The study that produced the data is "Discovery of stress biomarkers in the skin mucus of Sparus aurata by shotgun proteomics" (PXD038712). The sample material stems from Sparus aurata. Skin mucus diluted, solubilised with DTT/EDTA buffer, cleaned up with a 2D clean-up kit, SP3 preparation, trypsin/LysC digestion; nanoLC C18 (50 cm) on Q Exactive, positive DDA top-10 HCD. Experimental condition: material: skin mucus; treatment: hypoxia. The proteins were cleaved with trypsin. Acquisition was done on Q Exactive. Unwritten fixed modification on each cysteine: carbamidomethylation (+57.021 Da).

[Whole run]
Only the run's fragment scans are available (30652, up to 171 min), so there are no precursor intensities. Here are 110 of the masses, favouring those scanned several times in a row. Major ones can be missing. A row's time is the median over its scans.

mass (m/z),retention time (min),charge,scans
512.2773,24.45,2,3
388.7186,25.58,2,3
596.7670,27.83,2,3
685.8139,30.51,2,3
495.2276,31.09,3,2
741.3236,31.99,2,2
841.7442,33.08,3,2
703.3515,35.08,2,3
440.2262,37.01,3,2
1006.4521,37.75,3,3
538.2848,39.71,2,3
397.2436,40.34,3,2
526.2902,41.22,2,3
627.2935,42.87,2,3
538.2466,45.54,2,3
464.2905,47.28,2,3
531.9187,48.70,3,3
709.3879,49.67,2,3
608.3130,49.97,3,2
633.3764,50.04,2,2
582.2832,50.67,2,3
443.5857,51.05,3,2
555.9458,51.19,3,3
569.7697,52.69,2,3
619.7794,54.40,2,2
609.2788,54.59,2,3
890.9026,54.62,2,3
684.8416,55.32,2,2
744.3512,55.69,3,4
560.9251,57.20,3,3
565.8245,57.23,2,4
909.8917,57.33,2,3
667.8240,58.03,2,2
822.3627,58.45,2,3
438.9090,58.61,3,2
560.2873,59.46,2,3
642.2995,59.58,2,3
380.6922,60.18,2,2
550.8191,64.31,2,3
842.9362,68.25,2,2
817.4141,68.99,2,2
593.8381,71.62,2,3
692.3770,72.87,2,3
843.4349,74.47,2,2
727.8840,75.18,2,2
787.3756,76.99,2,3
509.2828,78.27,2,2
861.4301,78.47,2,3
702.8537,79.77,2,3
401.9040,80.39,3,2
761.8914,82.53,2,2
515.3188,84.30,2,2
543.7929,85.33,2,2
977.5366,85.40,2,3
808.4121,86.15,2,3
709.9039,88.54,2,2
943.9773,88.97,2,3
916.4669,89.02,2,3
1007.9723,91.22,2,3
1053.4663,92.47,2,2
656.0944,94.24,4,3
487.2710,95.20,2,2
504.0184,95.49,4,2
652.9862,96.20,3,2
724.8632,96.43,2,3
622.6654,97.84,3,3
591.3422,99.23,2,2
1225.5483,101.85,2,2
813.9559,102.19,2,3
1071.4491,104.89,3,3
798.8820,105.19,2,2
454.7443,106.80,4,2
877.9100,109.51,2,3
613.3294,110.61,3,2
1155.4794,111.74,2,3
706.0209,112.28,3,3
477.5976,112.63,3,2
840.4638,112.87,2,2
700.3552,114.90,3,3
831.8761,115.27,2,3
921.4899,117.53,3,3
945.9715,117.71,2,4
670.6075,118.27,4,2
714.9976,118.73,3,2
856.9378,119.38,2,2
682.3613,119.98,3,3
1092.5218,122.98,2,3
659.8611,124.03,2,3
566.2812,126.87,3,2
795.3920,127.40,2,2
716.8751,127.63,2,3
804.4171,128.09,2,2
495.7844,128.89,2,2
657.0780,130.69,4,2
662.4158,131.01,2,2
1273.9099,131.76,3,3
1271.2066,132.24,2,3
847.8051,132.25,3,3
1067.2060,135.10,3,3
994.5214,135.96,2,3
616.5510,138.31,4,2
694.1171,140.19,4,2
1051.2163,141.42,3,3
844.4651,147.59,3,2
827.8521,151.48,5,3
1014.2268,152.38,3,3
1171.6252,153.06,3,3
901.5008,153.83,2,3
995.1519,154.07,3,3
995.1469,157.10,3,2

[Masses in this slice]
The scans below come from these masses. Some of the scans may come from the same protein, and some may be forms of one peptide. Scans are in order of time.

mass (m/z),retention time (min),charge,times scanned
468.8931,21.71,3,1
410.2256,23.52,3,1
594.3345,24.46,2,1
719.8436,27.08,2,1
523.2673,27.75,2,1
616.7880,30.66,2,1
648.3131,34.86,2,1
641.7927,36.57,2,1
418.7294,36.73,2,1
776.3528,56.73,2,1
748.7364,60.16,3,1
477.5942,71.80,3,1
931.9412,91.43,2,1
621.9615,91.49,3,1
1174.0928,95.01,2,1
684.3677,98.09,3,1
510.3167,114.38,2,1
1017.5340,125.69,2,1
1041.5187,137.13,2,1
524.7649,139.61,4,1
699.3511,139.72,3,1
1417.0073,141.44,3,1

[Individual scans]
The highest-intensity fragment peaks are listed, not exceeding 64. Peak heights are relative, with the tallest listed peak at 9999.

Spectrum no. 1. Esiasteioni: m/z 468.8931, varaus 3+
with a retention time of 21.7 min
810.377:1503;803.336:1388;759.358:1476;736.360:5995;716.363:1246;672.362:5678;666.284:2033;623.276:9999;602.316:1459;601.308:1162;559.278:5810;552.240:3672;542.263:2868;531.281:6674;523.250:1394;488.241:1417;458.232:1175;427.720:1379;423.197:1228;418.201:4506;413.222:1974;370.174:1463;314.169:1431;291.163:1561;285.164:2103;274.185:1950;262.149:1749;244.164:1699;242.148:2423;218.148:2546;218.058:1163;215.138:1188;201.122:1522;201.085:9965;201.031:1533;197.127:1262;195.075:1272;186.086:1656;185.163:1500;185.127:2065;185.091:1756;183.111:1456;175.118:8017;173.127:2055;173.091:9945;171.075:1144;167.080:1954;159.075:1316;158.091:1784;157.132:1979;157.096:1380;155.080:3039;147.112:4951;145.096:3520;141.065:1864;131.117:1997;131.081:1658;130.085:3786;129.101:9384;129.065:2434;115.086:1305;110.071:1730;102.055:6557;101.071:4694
Peptide call: RQQEM[+15.9949]NALQDR
Confidence: 0.99
Source protein: Ribosome binding protein 1a (RRBP1, A0A671YV38)
Matched peaks:
175.118 y1
418.201 y3
531.281 y4
602.316 y5
716.363 y6
285.164 b2
413.222 b3
542.263 b4
803.336 b6
158.091 y1-NH3
423.197 y7-H2O²⁺
552.240 y9-NH3²⁺
810.377 b7-CH4SO
101.071 immonium Q
102.055 immonium E

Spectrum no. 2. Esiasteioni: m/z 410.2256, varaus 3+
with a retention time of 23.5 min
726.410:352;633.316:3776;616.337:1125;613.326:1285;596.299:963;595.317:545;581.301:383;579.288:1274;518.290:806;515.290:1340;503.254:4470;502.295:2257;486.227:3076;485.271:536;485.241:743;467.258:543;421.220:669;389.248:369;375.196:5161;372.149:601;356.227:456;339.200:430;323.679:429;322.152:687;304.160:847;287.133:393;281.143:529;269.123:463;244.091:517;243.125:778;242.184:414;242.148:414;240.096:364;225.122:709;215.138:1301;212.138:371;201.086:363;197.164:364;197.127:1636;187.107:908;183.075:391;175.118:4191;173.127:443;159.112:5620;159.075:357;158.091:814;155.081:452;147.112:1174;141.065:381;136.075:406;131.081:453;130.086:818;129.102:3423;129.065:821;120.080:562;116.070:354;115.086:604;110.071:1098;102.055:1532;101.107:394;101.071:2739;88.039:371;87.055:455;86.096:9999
Peptide call: LQNLGSNLQNK
Confidence: 0.95
Source protein: eIF-2-alpha kinase GCN2 (EIF2AK4, A0A671X7L9)
Matched peaks:
147.112 y1
131.081 y2²⁺
502.295 y4
616.337 y5
242.148 b2
613.326 b6
129.102 y1-H2O
130.086 y1-NH3
485.271 y4-NH3
225.122 b2-NH3
595.317 b6-H2O
596.299 b6-NH3
86.096 immonium L/I
87.055 immonium N
101.071 immonium Q
101.107 immonium K

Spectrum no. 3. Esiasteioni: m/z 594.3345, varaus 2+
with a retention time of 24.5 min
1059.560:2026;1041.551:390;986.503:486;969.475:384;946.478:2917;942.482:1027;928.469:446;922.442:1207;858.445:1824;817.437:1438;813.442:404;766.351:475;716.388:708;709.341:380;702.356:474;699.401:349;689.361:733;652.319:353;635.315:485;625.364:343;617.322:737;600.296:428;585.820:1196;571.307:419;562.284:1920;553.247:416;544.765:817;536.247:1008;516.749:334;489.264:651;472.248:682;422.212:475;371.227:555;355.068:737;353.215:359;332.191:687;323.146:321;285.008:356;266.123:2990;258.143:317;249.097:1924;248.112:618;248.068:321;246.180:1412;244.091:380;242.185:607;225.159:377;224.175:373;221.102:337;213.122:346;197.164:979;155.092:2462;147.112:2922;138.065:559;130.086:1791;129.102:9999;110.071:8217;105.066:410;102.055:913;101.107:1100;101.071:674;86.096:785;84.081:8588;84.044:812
Peptide call: KLETVQNEVK
Confidence: 0.99
Source protein: Si:ch211-243g18.2 (si:ch211-243g18.2, A0A671XZM5)
Matched peaks:
147.112 y1
246.180 y2
489.264 y4
617.322 y5
716.388 y6
817.437 y7
946.478 y8
1059.560 y9
242.185 b2
371.227 b3
699.401 b6
813.442 b7
942.482 b8
1041.551 b9
129.102 y1-H2O
130.086 y1-NH3
600.296 y5-NH3
928.469 y8-H2O
224.175 b2-H2O
225.159 b2-NH3
353.215 b3-H2O
101.107 a1
585.820 prec-NH3²⁺
84.044 immonium E-H2O
84.081 immonium K-NH3
86.096 immonium L/I
101.071 immonium Q
102.055 immonium E

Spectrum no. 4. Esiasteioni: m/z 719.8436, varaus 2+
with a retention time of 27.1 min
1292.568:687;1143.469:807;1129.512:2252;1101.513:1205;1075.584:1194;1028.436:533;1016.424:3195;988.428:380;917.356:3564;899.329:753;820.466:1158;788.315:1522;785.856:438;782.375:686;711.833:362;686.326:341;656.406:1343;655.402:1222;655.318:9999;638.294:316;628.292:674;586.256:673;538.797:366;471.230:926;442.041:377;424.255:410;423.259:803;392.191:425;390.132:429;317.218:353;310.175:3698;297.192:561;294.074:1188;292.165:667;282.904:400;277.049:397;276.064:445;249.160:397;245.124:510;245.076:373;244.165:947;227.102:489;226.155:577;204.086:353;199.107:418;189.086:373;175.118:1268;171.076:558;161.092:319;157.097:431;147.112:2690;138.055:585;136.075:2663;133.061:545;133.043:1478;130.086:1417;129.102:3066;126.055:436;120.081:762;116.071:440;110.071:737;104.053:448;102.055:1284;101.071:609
Peptide call: RQADDSDEVIYK
Confidence: 0.99
Source protein: Lamin B2 (LMNB2, A0A671Y0Q6)
Matched peaks:
147.112 y1
310.175 y2
423.259 y3
471.230 b4
586.256 b5
788.315 b7
917.356 b8
1016.424 b9
1129.512 b10
1292.568 b11
129.102 y1-H2O
130.086 y1-NH3
292.165 y2-H2O
988.428 a9
1101.513 a10
101.071 immonium Q
102.055 immonium E
136.075 immonium Y

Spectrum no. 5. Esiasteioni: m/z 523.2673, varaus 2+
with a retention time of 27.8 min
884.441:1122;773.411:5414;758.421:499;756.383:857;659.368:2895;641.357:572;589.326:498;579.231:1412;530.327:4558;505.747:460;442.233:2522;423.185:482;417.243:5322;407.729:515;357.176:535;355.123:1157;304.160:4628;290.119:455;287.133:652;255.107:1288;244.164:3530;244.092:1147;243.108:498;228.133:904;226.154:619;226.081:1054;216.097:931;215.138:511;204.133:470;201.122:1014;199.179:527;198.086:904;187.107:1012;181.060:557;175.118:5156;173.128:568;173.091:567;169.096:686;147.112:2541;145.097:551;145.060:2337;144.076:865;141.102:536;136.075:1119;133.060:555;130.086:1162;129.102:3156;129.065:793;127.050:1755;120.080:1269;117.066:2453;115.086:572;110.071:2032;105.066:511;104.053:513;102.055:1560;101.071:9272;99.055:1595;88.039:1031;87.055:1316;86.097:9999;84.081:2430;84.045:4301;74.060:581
Peptide call: GSQNELIER
Confidence: 0.99
Source protein: Si:ch211-243g18.2 (si:ch211-243g18.2, A0A671XZM5)
Matched peaks:
175.118 y1
304.160 y2
417.243 y3
530.327 y4
659.368 y5
773.411 y6
145.060 b2
287.133 y2-NH3
641.357 y5-H2O
756.383 y6-NH3
884.441 y7-NH3
442.233 y7-H2O²⁺
127.050 b2-H2O
255.107 b3-H2O
117.066 a2
198.086 internal SQ-H2O
216.097 internal SQ
226.081 internal NE-H2O
243.108 internal QN
244.092 internal NE
357.176 internal NEL
84.045 immonium E-H2O
86.097 immonium L/I
87.055 immonium N
101.071 immonium Q
102.055 immonium E

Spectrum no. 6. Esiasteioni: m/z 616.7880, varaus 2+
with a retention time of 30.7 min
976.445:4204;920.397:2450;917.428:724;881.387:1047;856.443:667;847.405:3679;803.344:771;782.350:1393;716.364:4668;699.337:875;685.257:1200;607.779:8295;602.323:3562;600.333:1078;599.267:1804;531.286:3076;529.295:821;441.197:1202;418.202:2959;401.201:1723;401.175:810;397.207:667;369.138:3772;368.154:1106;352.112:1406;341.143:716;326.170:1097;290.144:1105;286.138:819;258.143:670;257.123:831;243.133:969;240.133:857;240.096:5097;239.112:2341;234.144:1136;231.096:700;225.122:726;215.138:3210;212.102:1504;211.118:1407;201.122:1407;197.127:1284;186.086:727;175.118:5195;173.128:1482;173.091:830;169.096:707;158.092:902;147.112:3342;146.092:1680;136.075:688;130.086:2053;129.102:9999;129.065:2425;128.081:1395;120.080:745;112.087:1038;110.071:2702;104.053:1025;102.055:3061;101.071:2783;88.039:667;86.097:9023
Against scan 1, this peptide measures about 172.10 Da lighter. Shared peaks include scan 1's y1, y3, y4, y5 and y6.
Peptide call: QQEMNALQDR
Confidence: 0.99
Source protein: Ribosome binding protein 1a (RRBP1, A0A671YV38)
Matched peaks:
175.118 y1
290.144 y2
418.202 y3
531.286 y4
602.323 y5
716.364 y6
847.405 y7
976.445 y8
257.123 b2
158.092 y1-NH3
401.175 y3-NH3
699.337 y6-NH3
239.112 b2-H2O
240.096 b2-NH3
368.154 b3-H2O
369.138 b3-NH3
685.257 b6-NH3
101.071 a1
607.779 prec-H2O²⁺
186.086 internal NA
86.097 immonium L/I
88.039 immonium D
102.055 immonium E
104.053 immonium M
112.087 immonium R-NH3

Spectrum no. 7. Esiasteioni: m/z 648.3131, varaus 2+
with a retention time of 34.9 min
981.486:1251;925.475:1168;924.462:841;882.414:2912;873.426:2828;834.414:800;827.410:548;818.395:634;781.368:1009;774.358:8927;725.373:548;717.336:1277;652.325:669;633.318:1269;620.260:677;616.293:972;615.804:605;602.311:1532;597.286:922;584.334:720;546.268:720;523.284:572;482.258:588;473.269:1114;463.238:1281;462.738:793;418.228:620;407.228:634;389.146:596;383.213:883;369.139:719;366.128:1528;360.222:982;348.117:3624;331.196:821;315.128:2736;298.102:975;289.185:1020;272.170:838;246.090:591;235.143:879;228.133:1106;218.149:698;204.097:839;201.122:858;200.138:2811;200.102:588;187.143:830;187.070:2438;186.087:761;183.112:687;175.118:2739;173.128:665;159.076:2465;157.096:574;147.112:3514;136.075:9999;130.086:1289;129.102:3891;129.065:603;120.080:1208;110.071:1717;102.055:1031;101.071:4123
Peptide call: DAQVTEEYAAAK
Confidence: 0.90
Source protein: Si:dkey-29p10.4 (si:dkey-29p10.4, A0A671X430)
Matched peaks:
147.112 y1
218.149 y2
289.185 y3
360.222 y4
523.284 y5
652.325 y6
781.368 y7
882.414 y8
981.486 y9
187.070 b2
315.128 b3
129.102 y1-H2O
130.086 y1-NH3
200.138 y2-H2O
201.122 y2-NH3
546.268 y10-H2O²⁺
298.102 b3-NH3
159.076 a2
101.071 immonium Q
102.055 immonium E
136.075 immonium Y

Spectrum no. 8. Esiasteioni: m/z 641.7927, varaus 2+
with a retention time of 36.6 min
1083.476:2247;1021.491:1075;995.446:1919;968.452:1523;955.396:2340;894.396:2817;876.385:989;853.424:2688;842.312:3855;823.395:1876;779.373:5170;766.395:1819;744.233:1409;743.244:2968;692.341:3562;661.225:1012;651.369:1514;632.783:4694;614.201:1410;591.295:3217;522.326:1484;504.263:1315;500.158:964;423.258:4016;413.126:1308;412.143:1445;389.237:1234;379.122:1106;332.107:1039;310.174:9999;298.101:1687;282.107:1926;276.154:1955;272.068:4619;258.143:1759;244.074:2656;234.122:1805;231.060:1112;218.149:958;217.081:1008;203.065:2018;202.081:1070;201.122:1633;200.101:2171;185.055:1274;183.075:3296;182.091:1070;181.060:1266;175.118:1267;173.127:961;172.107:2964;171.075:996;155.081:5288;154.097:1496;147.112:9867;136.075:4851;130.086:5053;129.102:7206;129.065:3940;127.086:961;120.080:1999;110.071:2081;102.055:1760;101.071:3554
Relative to scan 4, the neutral mass is about 156.10 Da lighter. Recurring here: that scan's y1, y2 and y3.
Peptide call: QADDSDEVIYK
Confidence: 0.99
Source protein: Lamin B2 (LMNB2, A0A671Y0Q6)
Matched peaks:
147.112 y1
310.174 y2
423.258 y3
522.326 y4
651.369 y5
766.395 y6
853.424 y7
968.452 y8
1083.476 y9
200.101 b2
129.102 y1-H2O
130.086 y1-NH3
182.091 b2-H2O
183.075 b2-NH3
298.101 b3-NH3
412.143 b4-H2O
413.126 b4-NH3
500.158 b5-NH3
614.201 b6-H2O
743.244 b7-H2O
744.233 b7-NH3
842.312 b8-H2O
955.396 b9-H2O
101.071 a1
172.107 a2
632.783 prec-H2O²⁺
185.055 internal DS-H2O
203.065 internal DS
231.060 internal DD
332.107 internal SDE
102.055 immonium E
136.075 immonium Y

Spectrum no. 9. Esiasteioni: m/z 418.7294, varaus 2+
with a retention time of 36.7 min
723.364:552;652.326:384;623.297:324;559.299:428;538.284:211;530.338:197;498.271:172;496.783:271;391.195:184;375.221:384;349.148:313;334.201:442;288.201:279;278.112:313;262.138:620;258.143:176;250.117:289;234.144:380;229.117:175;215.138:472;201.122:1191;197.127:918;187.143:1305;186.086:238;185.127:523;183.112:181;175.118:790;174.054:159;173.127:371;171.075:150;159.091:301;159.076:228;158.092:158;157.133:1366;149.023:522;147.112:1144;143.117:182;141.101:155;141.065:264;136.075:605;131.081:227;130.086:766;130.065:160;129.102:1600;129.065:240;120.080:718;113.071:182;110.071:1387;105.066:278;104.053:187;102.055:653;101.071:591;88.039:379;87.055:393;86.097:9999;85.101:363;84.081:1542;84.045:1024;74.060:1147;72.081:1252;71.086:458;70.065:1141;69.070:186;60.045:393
Peptide call: LANYLDK
Confidence: 0.99
Source protein: Si:ch211-243g18.2 (si:ch211-243g18.2, A0A671XZM5)
Matched peaks:
147.112 y1
262.138 y2
375.221 y3
538.284 y4
652.326 y5
723.364 y6
185.127 b2
129.102 y1-H2O
130.086 y1-NH3
157.133 a2
349.148 internal ANY
391.195 internal NYL
84.081 immonium K-NH3
86.097 immonium L/I
87.055 immonium N
88.039 immonium D
136.075 immonium Y

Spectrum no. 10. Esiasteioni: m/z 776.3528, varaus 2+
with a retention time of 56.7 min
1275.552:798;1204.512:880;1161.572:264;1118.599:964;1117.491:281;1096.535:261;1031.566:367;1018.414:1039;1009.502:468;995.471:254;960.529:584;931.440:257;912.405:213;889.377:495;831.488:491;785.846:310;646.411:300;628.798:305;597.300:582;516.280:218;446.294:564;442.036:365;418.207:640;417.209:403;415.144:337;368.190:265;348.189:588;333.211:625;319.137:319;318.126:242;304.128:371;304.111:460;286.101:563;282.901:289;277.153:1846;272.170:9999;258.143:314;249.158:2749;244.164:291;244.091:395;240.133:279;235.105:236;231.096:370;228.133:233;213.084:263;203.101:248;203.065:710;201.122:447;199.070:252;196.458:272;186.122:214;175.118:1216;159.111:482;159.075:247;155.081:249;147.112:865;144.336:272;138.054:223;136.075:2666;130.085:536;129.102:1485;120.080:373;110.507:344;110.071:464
Peptide call: LYASVENCEVDPR
Confidence: 0.90
Source protein: a variant or close relative of DAB2 interacting protein b (DAB2IP, A0A671XAI3)
Matched peaks:
175.118 y1
272.170 y2
889.377 y7
1018.414 y8
1117.491 y9
1204.512 y10
1275.552 y11
277.153 b2
348.189 b3
597.300 y5-H2O
417.209 b4-H2O
516.280 b5-H2O
249.158 a2
159.075 internal AS
213.084 internal DP
235.105 internal YA
240.133 internal ASV-H2O
244.091 internal EN
258.143 internal ASV
136.075 immonium Y

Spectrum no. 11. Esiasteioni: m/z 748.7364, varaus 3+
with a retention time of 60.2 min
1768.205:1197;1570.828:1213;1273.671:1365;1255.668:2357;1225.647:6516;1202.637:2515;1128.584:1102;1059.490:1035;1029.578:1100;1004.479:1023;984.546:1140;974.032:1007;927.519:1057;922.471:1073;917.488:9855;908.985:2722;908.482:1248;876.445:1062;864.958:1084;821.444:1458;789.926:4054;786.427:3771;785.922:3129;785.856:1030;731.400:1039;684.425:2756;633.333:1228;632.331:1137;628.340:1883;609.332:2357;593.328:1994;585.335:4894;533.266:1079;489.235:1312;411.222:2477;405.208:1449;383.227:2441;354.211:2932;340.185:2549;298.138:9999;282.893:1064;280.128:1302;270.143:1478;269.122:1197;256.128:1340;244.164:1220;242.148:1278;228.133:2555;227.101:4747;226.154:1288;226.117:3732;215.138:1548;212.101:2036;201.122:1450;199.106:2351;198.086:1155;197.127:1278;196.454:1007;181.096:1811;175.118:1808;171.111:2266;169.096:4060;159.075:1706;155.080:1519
Peptide call: APELPGTPQKPGSGPVVVQGSNK
Confidence: 0.99
Source protein: AH domain-containing protein (LOC115590491, A0A671TR84)
Matched peaks:
405.208 y4
533.266 y5
632.331 y6
731.400 y7
927.519 y9
984.546 y10
1128.584 y12
1225.647 y13
789.926 y16²⁺
917.488 y19²⁺
974.032 y20²⁺
169.096 b2
298.138 b3
411.222 b4
908.482 y19-H2O²⁺
908.985 y19-NH3²⁺
280.128 b3-H2O
270.143 a3
383.227 a4
256.128 internal PGT
340.185 internal PEL
354.211 internal PQK
609.332 internal PGTPQK

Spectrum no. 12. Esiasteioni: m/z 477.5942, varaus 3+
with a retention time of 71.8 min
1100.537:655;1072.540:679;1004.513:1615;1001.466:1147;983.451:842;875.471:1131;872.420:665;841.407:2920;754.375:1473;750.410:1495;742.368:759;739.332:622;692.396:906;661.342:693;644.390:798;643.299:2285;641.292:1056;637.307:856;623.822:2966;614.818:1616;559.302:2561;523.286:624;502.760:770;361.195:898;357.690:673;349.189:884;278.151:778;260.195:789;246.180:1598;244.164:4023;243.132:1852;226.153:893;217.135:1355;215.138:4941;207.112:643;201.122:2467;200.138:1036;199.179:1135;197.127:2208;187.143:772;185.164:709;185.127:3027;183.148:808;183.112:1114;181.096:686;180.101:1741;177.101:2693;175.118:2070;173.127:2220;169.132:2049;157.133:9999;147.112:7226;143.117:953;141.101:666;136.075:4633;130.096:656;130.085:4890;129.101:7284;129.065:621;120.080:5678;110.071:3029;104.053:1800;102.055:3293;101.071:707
Peptide call: ALELENDRLMVK
Confidence: 0.99
Source protein: Lamin B2 (LMNB2, A0A671Y0Q6)
Matched peaks:
147.112 y1
246.180 y2
875.471 y7
1004.513 y8
502.760 y8²⁺
559.302 y9²⁺
623.822 y10²⁺
185.127 b2
129.101 y1-H2O
130.085 y1-NH3
614.818 y10-H2O²⁺
157.133 a2
102.055 immonium E
104.053 immonium M

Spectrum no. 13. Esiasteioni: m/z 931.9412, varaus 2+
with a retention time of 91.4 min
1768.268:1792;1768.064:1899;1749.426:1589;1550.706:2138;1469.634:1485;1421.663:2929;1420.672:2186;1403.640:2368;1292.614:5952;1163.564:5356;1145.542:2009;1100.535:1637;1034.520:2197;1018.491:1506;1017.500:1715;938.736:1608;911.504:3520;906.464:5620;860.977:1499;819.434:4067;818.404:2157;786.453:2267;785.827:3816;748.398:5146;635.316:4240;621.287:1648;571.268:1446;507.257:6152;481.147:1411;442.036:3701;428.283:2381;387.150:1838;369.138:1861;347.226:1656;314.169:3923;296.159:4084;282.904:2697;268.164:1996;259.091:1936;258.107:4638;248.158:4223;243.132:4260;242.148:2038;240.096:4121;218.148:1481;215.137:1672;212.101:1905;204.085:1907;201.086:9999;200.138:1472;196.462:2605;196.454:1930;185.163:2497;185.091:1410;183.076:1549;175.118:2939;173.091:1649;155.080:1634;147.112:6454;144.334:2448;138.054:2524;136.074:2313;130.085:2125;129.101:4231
Peptide call: EALEQEEQSALQCVTK
Confidence: 0.99
Source protein: Si:dkey-29p10.4 (si:dkey-29p10.4, A0A671X430)
Matched peaks:
147.112 y1
248.158 y2
347.226 y3
507.257 y4
635.316 y5
748.398 y6
819.434 y7
906.464 y8
1034.520 y9
1163.564 y10
1292.614 y11
1420.672 y12
201.086 b2
314.169 b3
571.268 b5
129.101 y1-H2O
130.085 y1-NH3
1017.500 y9-NH3
1403.640 y12-NH3
183.076 b2-H2O
296.159 b3-H2O
173.091 a2
215.137 internal LE-CO
240.096 internal EQ-H2O
242.148 internal LQ
243.132 internal LE
258.107 internal EQ
259.091 internal EE
369.138 internal EQE-H2O
387.150 internal EQE

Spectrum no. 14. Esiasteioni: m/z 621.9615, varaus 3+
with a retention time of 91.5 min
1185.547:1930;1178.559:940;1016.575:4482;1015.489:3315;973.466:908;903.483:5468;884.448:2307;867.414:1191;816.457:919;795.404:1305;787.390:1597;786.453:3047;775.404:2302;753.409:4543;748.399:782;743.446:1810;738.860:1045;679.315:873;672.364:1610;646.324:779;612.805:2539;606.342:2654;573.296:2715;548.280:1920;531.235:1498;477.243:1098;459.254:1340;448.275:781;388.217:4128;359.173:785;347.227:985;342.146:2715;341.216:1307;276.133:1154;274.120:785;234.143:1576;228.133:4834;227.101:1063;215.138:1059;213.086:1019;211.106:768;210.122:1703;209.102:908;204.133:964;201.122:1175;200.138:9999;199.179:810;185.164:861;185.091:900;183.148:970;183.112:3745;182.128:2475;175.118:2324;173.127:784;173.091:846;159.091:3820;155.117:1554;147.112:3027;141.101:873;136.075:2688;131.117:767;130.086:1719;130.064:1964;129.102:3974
Peptide call: EALEQEEQ[+0.9840]SALQCVTK
Confidence: 0.15
Not ruled out: EALEQ[+0.9840]EEQSALQCVTK [0.05]; EALEQEEQSALQCVTK picked at isotope +1 [0.05]
The extra dalton could be deamidation or an isotope peak.
Source protein: Si:dkey-29p10.4 (si:dkey-29p10.4, A0A671X430), if the peptide is right
Matched peaks (first sequence):
147.112 y1
347.227 y3
748.399 y6
129.102 y1-H2O
130.086 y1-NH3
173.091 a2

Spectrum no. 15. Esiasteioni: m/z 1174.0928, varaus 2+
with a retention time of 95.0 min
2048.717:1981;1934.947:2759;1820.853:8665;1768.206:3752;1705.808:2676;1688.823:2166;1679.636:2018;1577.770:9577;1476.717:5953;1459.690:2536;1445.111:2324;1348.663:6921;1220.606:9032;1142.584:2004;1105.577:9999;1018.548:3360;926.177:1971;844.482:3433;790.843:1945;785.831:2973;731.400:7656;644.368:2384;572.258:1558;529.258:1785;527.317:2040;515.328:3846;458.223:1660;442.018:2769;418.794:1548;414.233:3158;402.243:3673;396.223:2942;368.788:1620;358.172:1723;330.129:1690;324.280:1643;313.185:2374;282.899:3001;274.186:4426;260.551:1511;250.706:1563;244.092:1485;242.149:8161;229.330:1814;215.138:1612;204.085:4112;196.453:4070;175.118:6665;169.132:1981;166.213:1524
Peptide call: LQATLDQTQQDSSSLSELQVR
Confidence: 0.99
Source protein: Ribosome binding protein 1a (RRBP1, A0A671YV38)
Matched peaks:
175.118 y1
274.186 y2
402.243 y3
515.328 y4
644.368 y5
731.400 y6
844.482 y7
1018.548 y9
1105.577 y10
1220.606 y11
1348.663 y12
1476.717 y13
1577.770 y14
1820.853 y16
242.149 b2
313.185 b3
414.233 b4
527.317 b5
1459.690 y13-NH3
396.223 b4-H2O
215.138 internal TL
244.092 internal DQ
358.172 internal QTQ
458.223 internal TLDQ

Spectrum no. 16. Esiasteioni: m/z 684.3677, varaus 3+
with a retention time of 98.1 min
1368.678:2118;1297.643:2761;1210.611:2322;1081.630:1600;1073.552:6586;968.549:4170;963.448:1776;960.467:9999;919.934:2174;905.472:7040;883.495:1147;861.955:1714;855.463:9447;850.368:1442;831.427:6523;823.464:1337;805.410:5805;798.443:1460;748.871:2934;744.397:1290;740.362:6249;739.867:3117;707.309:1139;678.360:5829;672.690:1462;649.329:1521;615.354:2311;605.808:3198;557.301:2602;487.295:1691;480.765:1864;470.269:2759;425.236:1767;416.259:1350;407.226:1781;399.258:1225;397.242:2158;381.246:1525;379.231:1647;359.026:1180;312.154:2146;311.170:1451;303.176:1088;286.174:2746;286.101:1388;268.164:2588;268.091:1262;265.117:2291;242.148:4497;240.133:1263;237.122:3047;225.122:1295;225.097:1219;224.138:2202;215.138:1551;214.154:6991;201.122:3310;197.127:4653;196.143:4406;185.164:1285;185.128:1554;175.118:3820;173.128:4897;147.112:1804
Peptide call: QLSLLQASHLESEQALQR
Confidence: 0.99
Source protein: Ribosome binding protein 1a (RRBP1, A0A671YV38)
Matched peaks:
175.118 y1
303.176 y2
416.259 y3
487.295 y4
615.354 y5
744.397 y6
831.427 y7
960.467 y8
1073.552 y9
1210.611 y10
605.808 y10²⁺
1297.643 y11
649.329 y11²⁺
1368.678 y12
748.871 y13²⁺
805.410 y14²⁺
861.955 y15²⁺
905.472 y16²⁺
242.148 b2
470.269 y4-NH3
739.867 y13-H2O²⁺
740.362 y13-NH3²⁺
224.138 b2-H2O
225.122 b2-NH3
311.170 b3-H2O
312.154 b3-NH3
425.236 b4-NH3
823.464 b8-H2O
480.765 b9-H2O²⁺
214.154 a2
678.360 prec-H2O³⁺
173.128 internal LS-CO
185.128 internal AL
201.122 internal LS
225.097 internal SH

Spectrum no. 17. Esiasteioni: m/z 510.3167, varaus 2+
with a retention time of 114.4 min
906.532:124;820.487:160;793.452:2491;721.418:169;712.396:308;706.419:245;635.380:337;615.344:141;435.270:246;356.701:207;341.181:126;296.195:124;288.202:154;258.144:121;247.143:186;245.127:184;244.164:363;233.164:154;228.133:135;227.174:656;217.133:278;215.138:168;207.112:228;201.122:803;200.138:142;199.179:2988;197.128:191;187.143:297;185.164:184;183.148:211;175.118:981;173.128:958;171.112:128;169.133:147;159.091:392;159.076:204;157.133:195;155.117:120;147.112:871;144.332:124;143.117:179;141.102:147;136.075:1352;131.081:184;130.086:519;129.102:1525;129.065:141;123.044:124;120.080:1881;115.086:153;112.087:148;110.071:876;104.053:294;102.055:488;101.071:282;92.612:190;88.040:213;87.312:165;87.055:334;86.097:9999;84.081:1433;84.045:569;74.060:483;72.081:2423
Peptide call: LISASLFLR
Confidence: 0.99
Source protein: DAB2 interacting protein b (DAB2IP, A0A671XAI3)
Matched peaks:
175.118 y1
288.202 y2
435.270 y3
635.380 y5
706.419 y6
793.452 y7
906.532 y8
227.174 b2
296.195 b3-H2O
199.179 a2
131.081 internal SA-CO
159.076 internal SA
173.128 internal IS-CO
201.122 internal IS
86.097 immonium L/I
112.087 immonium R-NH3
120.080 immonium F

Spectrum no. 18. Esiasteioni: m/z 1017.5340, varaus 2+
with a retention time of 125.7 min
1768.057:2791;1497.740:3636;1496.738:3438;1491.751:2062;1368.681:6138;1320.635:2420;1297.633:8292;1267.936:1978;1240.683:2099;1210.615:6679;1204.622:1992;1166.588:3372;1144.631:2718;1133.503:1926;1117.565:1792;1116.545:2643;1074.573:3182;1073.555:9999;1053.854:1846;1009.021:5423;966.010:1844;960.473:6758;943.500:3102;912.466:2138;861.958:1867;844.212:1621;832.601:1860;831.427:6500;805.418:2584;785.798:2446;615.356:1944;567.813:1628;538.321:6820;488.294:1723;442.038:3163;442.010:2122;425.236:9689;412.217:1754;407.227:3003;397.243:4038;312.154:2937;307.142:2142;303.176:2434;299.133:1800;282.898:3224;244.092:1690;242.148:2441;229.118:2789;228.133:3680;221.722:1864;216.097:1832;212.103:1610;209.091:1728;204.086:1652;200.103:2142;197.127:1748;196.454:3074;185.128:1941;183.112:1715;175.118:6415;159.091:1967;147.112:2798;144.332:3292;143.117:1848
Compared with scan 16, the neutral mass is about 17.03 Da lighter. The peaks in common include scan 16's y7, y8, y9, y10, y11, y12, y14²⁺ and y15²⁺.
Peptide call: [-17.0265]-QLSLLQASHLESEQALQR
Confidence: 0.99
Source protein: Ribosome binding protein 1a (RRBP1, A0A671YV38)
Matched peaks:
175.118 y1
303.176 y2
615.356 y5
831.427 y7
960.473 y8
1073.555 y9
1210.615 y10
1297.633 y11
1368.681 y12
1496.738 y13
805.418 y14²⁺
861.958 y15²⁺
312.154 b3
425.236 b4
538.321 b5
407.227 b4-H2O
943.500 b9-H2O
197.127 a2
397.243 a4
1009.021 prec-NH3²⁺
185.128 internal AL
200.103 internal QA
242.148 internal LQ
1497.740 y13 13C

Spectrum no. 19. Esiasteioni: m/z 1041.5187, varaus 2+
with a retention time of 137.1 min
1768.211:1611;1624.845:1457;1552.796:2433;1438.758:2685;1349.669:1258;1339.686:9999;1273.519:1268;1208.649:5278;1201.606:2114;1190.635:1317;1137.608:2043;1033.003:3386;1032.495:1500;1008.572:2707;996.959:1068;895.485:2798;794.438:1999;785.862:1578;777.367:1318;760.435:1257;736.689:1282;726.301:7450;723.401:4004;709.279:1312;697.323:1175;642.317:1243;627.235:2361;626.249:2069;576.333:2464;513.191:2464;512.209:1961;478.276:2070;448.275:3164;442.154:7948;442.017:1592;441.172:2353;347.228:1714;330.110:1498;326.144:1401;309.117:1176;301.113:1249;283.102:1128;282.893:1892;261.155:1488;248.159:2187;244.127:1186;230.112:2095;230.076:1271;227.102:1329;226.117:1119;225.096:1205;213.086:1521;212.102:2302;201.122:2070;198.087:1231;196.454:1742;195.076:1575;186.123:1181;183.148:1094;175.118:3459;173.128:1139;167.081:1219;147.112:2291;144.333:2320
Peptide call: TNDAQNVMAELTAFQTVTK
Confidence: 0.98
Source protein: Ribosome binding protein 1a (RRBP1, A0A671YV38)
Matched peaks:
147.112 y1
248.159 y2
347.228 y3
448.275 y4
576.333 y5
723.401 y6
794.438 y7
895.485 y8
1008.572 y9
1137.608 y10
1208.649 y11
1339.686 y12
1438.758 y13
1552.796 y14
1190.635 y11-H2O
198.087 b2-H2O
512.209 b5-H2O
513.191 b5-NH3
626.249 b6-H2O
627.235 b6-NH3
726.301 b7-NH3
1032.495 prec-H2O²⁺
1033.003 prec-NH3²⁺
173.128 internal TV-CO
201.122 internal TV
212.102 internal QT-H2O
230.076 internal ND
230.112 internal QT
301.113 internal NDA

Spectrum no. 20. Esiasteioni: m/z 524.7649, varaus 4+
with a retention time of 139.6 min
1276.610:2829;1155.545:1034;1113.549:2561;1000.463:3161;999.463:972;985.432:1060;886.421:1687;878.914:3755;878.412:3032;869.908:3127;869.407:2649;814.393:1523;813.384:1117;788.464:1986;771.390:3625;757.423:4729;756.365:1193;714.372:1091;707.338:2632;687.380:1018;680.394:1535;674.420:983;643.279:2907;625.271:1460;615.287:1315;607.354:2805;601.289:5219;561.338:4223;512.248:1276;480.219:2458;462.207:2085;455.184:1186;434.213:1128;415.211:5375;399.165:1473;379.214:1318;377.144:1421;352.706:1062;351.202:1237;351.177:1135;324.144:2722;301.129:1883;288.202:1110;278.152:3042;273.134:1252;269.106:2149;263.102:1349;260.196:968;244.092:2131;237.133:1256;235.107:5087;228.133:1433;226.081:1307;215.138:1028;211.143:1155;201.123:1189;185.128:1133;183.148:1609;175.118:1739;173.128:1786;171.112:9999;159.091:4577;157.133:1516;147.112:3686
Peptide call: GIGIENVHYLNDGLWHMK
Confidence: 0.99
Source protein: Malignant T-cell-amplified sequence (MCTS2, A0A671WDS0)
Matched peaks:
147.112 y1
278.152 y2
415.211 y3
601.289 y4
714.372 y5
771.390 y6
886.421 y7
1000.463 y8
1113.549 y9
1276.610 y10
707.338 y11²⁺
878.412 y14²⁺
171.112 b2
228.133 b3
869.908 y14-NH3²⁺
226.081 internal EN-H2O
237.133 internal VH
244.092 internal EN
269.106 internal HM
273.134 internal HY-CO
301.129 internal HY
324.144 internal WH
351.177 internal NVH
455.184 internal WHM
480.219 internal ENVH
159.091 immonium W
878.914 y14²⁺ 13C

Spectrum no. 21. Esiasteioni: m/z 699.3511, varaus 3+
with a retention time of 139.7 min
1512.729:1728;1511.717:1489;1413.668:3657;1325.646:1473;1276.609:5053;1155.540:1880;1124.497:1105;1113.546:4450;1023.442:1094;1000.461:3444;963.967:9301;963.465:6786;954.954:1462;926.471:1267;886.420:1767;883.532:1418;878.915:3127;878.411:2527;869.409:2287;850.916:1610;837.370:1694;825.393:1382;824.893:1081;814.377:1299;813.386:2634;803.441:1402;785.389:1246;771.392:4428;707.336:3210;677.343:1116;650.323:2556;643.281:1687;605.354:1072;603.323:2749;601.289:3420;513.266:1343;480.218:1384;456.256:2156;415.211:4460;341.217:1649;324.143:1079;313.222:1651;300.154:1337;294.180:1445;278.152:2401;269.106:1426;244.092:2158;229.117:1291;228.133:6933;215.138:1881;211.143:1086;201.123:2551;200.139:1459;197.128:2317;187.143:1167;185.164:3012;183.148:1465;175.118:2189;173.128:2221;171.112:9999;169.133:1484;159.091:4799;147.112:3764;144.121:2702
Same neutral mass as scan 20, at another charge and at about the same time. The peaks in common include scan 20's y4, y6, y7, y8, y9, y10, y11²⁺ and y14²⁺.
Peptide call: GIGIENVHYLNDGLWHMK
Confidence: 0.99
Source protein: Malignant T-cell-amplified sequence (MCTS2, A0A671WDS0)
Matched peaks:
147.112 y1
278.152 y2
415.211 y3
601.289 y4
771.392 y6
886.420 y7
1000.461 y8
1113.546 y9
1276.609 y10
1413.668 y11
707.336 y11²⁺
1512.729 y12
878.411 y14²⁺
963.465 y16²⁺
171.112 b2
228.133 b3
341.217 b4
1325.646 b12
954.954 y16-NH3²⁺
200.139 a3
313.222 a4
244.092 internal EN
269.106 internal HM
300.154 internal GIE
324.143 internal WH
480.218 internal ENVH
159.091 immonium W
878.915 y14²⁺ 13C
963.967 y16²⁺ 13C

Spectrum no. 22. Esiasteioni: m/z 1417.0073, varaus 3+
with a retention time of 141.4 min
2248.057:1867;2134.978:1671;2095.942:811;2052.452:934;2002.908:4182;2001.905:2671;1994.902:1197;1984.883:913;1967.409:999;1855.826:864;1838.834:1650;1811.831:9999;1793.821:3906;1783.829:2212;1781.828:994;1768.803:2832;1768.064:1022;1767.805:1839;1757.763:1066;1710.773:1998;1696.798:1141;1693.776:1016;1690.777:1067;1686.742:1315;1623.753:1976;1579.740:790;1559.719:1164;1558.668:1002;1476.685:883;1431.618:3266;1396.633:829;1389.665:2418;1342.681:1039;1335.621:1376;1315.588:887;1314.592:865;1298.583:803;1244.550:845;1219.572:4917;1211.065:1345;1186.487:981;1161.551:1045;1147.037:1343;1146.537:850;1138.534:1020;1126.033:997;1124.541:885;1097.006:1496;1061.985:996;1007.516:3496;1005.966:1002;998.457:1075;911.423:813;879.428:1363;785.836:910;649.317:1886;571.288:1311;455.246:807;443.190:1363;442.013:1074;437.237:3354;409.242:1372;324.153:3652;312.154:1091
Peptide call: LGDDSFEQLRVESFSTPPELPDVMKPQDSGSTANEQAVQ
Confidence: 0.90
Source protein: Elongin-B (elob, A0A671YFT1)
Matched peaks:
1431.618 y14
1559.719 y15
2001.905 y19
1219.572 y23²⁺
1161.551 b10
1389.665 b12
1476.685 b13
1623.753 b14
1710.773 b15
1811.831 b16
2134.978 b19
2248.057 b20
1124.541 b20²⁺
1579.740 b28²⁺
1984.883 y19-NH3
1211.065 y23-NH3²⁺
1793.821 b16-H2O
1783.829 a16
312.154 internal PDV
324.153 internal PPE
437.237 internal PPEL
443.190 internal PDVM
571.288 internal PDVMK
649.317 internal PPELPD
2002.908 y19 13C

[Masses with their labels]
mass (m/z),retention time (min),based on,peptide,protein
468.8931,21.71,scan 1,RQQEM[+15.9949]NALQDR,RRBP1
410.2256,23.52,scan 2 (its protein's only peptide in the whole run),LQNLGSNLQNK,EIF2AK4 (rests on one peptide)
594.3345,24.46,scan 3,KLETVQNEVK,si:ch211-243g18.2
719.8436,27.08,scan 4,RQADDSDEVIYK,LMNB2
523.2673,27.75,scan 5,GSQNELIER,si:ch211-243g18.2
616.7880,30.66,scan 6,QQEMNALQDR,RRBP1
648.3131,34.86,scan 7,DAQVTEEYAAAK,si:dkey-29p10.4
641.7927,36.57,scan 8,QADDSDEVIYK,LMNB2
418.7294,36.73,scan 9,LANYLDK,si:ch211-243g18.2
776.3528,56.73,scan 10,LYASVENCEVDPR,a variant or close relative of DAB2IP
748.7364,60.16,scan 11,APELPGTPQKPGSGPVVVQGSNK,AH domain-containing protein (A0A671TR84)
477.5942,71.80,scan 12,ALELENDRLMVK,LMNB2
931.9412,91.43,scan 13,EALEQEEQSALQCVTK,si:dkey-29p10.4
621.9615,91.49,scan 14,EALEQEEQ[+0.9840]SALQCVTK (only a guess),"si:dkey-29p10.4, if the peptide is right"
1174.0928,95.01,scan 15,LQATLDQTQQDSSSLSELQVR,RRBP1
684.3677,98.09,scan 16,QLSLLQASHLESEQALQR,RRBP1
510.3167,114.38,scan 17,LISASLFLR,DAB2IP
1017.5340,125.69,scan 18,[-17.0265]-QLSLLQASHLESEQALQR,RRBP1
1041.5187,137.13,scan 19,TNDAQNVMAELTAFQTVTK,RRBP1
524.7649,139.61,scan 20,GIGIENVHYLNDGLWHMK,MCTS2
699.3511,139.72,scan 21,GIGIENVHYLNDGLWHMK,MCTS2
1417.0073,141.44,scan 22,LGDDSFEQLRVESFSTPPELPDVMKPQDSGSTANEQAVQ,elob

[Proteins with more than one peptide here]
- Scans 1, 6, 15, 16, 18 and 19: 5 peptides of Ribosome binding protein 1a (RRBP1, A0A671YV38). These scans cover residues 416-426, 530-547, 566-586 and 749-767 of its 1092 residues.
- Scans 3, 5 and 9: 3 peptides of Si:ch211-243g18.2 (si:ch211-243g18.2, A0A671XZM5). These scans cover residues 82-88, 266-275 and 283-291 of its 429 residues.
- Scans 4, 8 and 12: 3 peptides of Lamin B2 (LMNB2, A0A671Y0Q6). These scans cover residues 49-60 and 472-483 of its 574 residues.
- Scans 7 and 13: 2 peptides of Si:dkey-29p10.4 (si:dkey-29p10.4, A0A671X430). These scans cover residues 238-249 and 451-466 of its 755 residues. Scan 14 may belong here too.
- Scans 10 and 17: 2 peptides of DAB2 interacting protein b (DAB2IP, A0A671XAI3) or of its close relatives.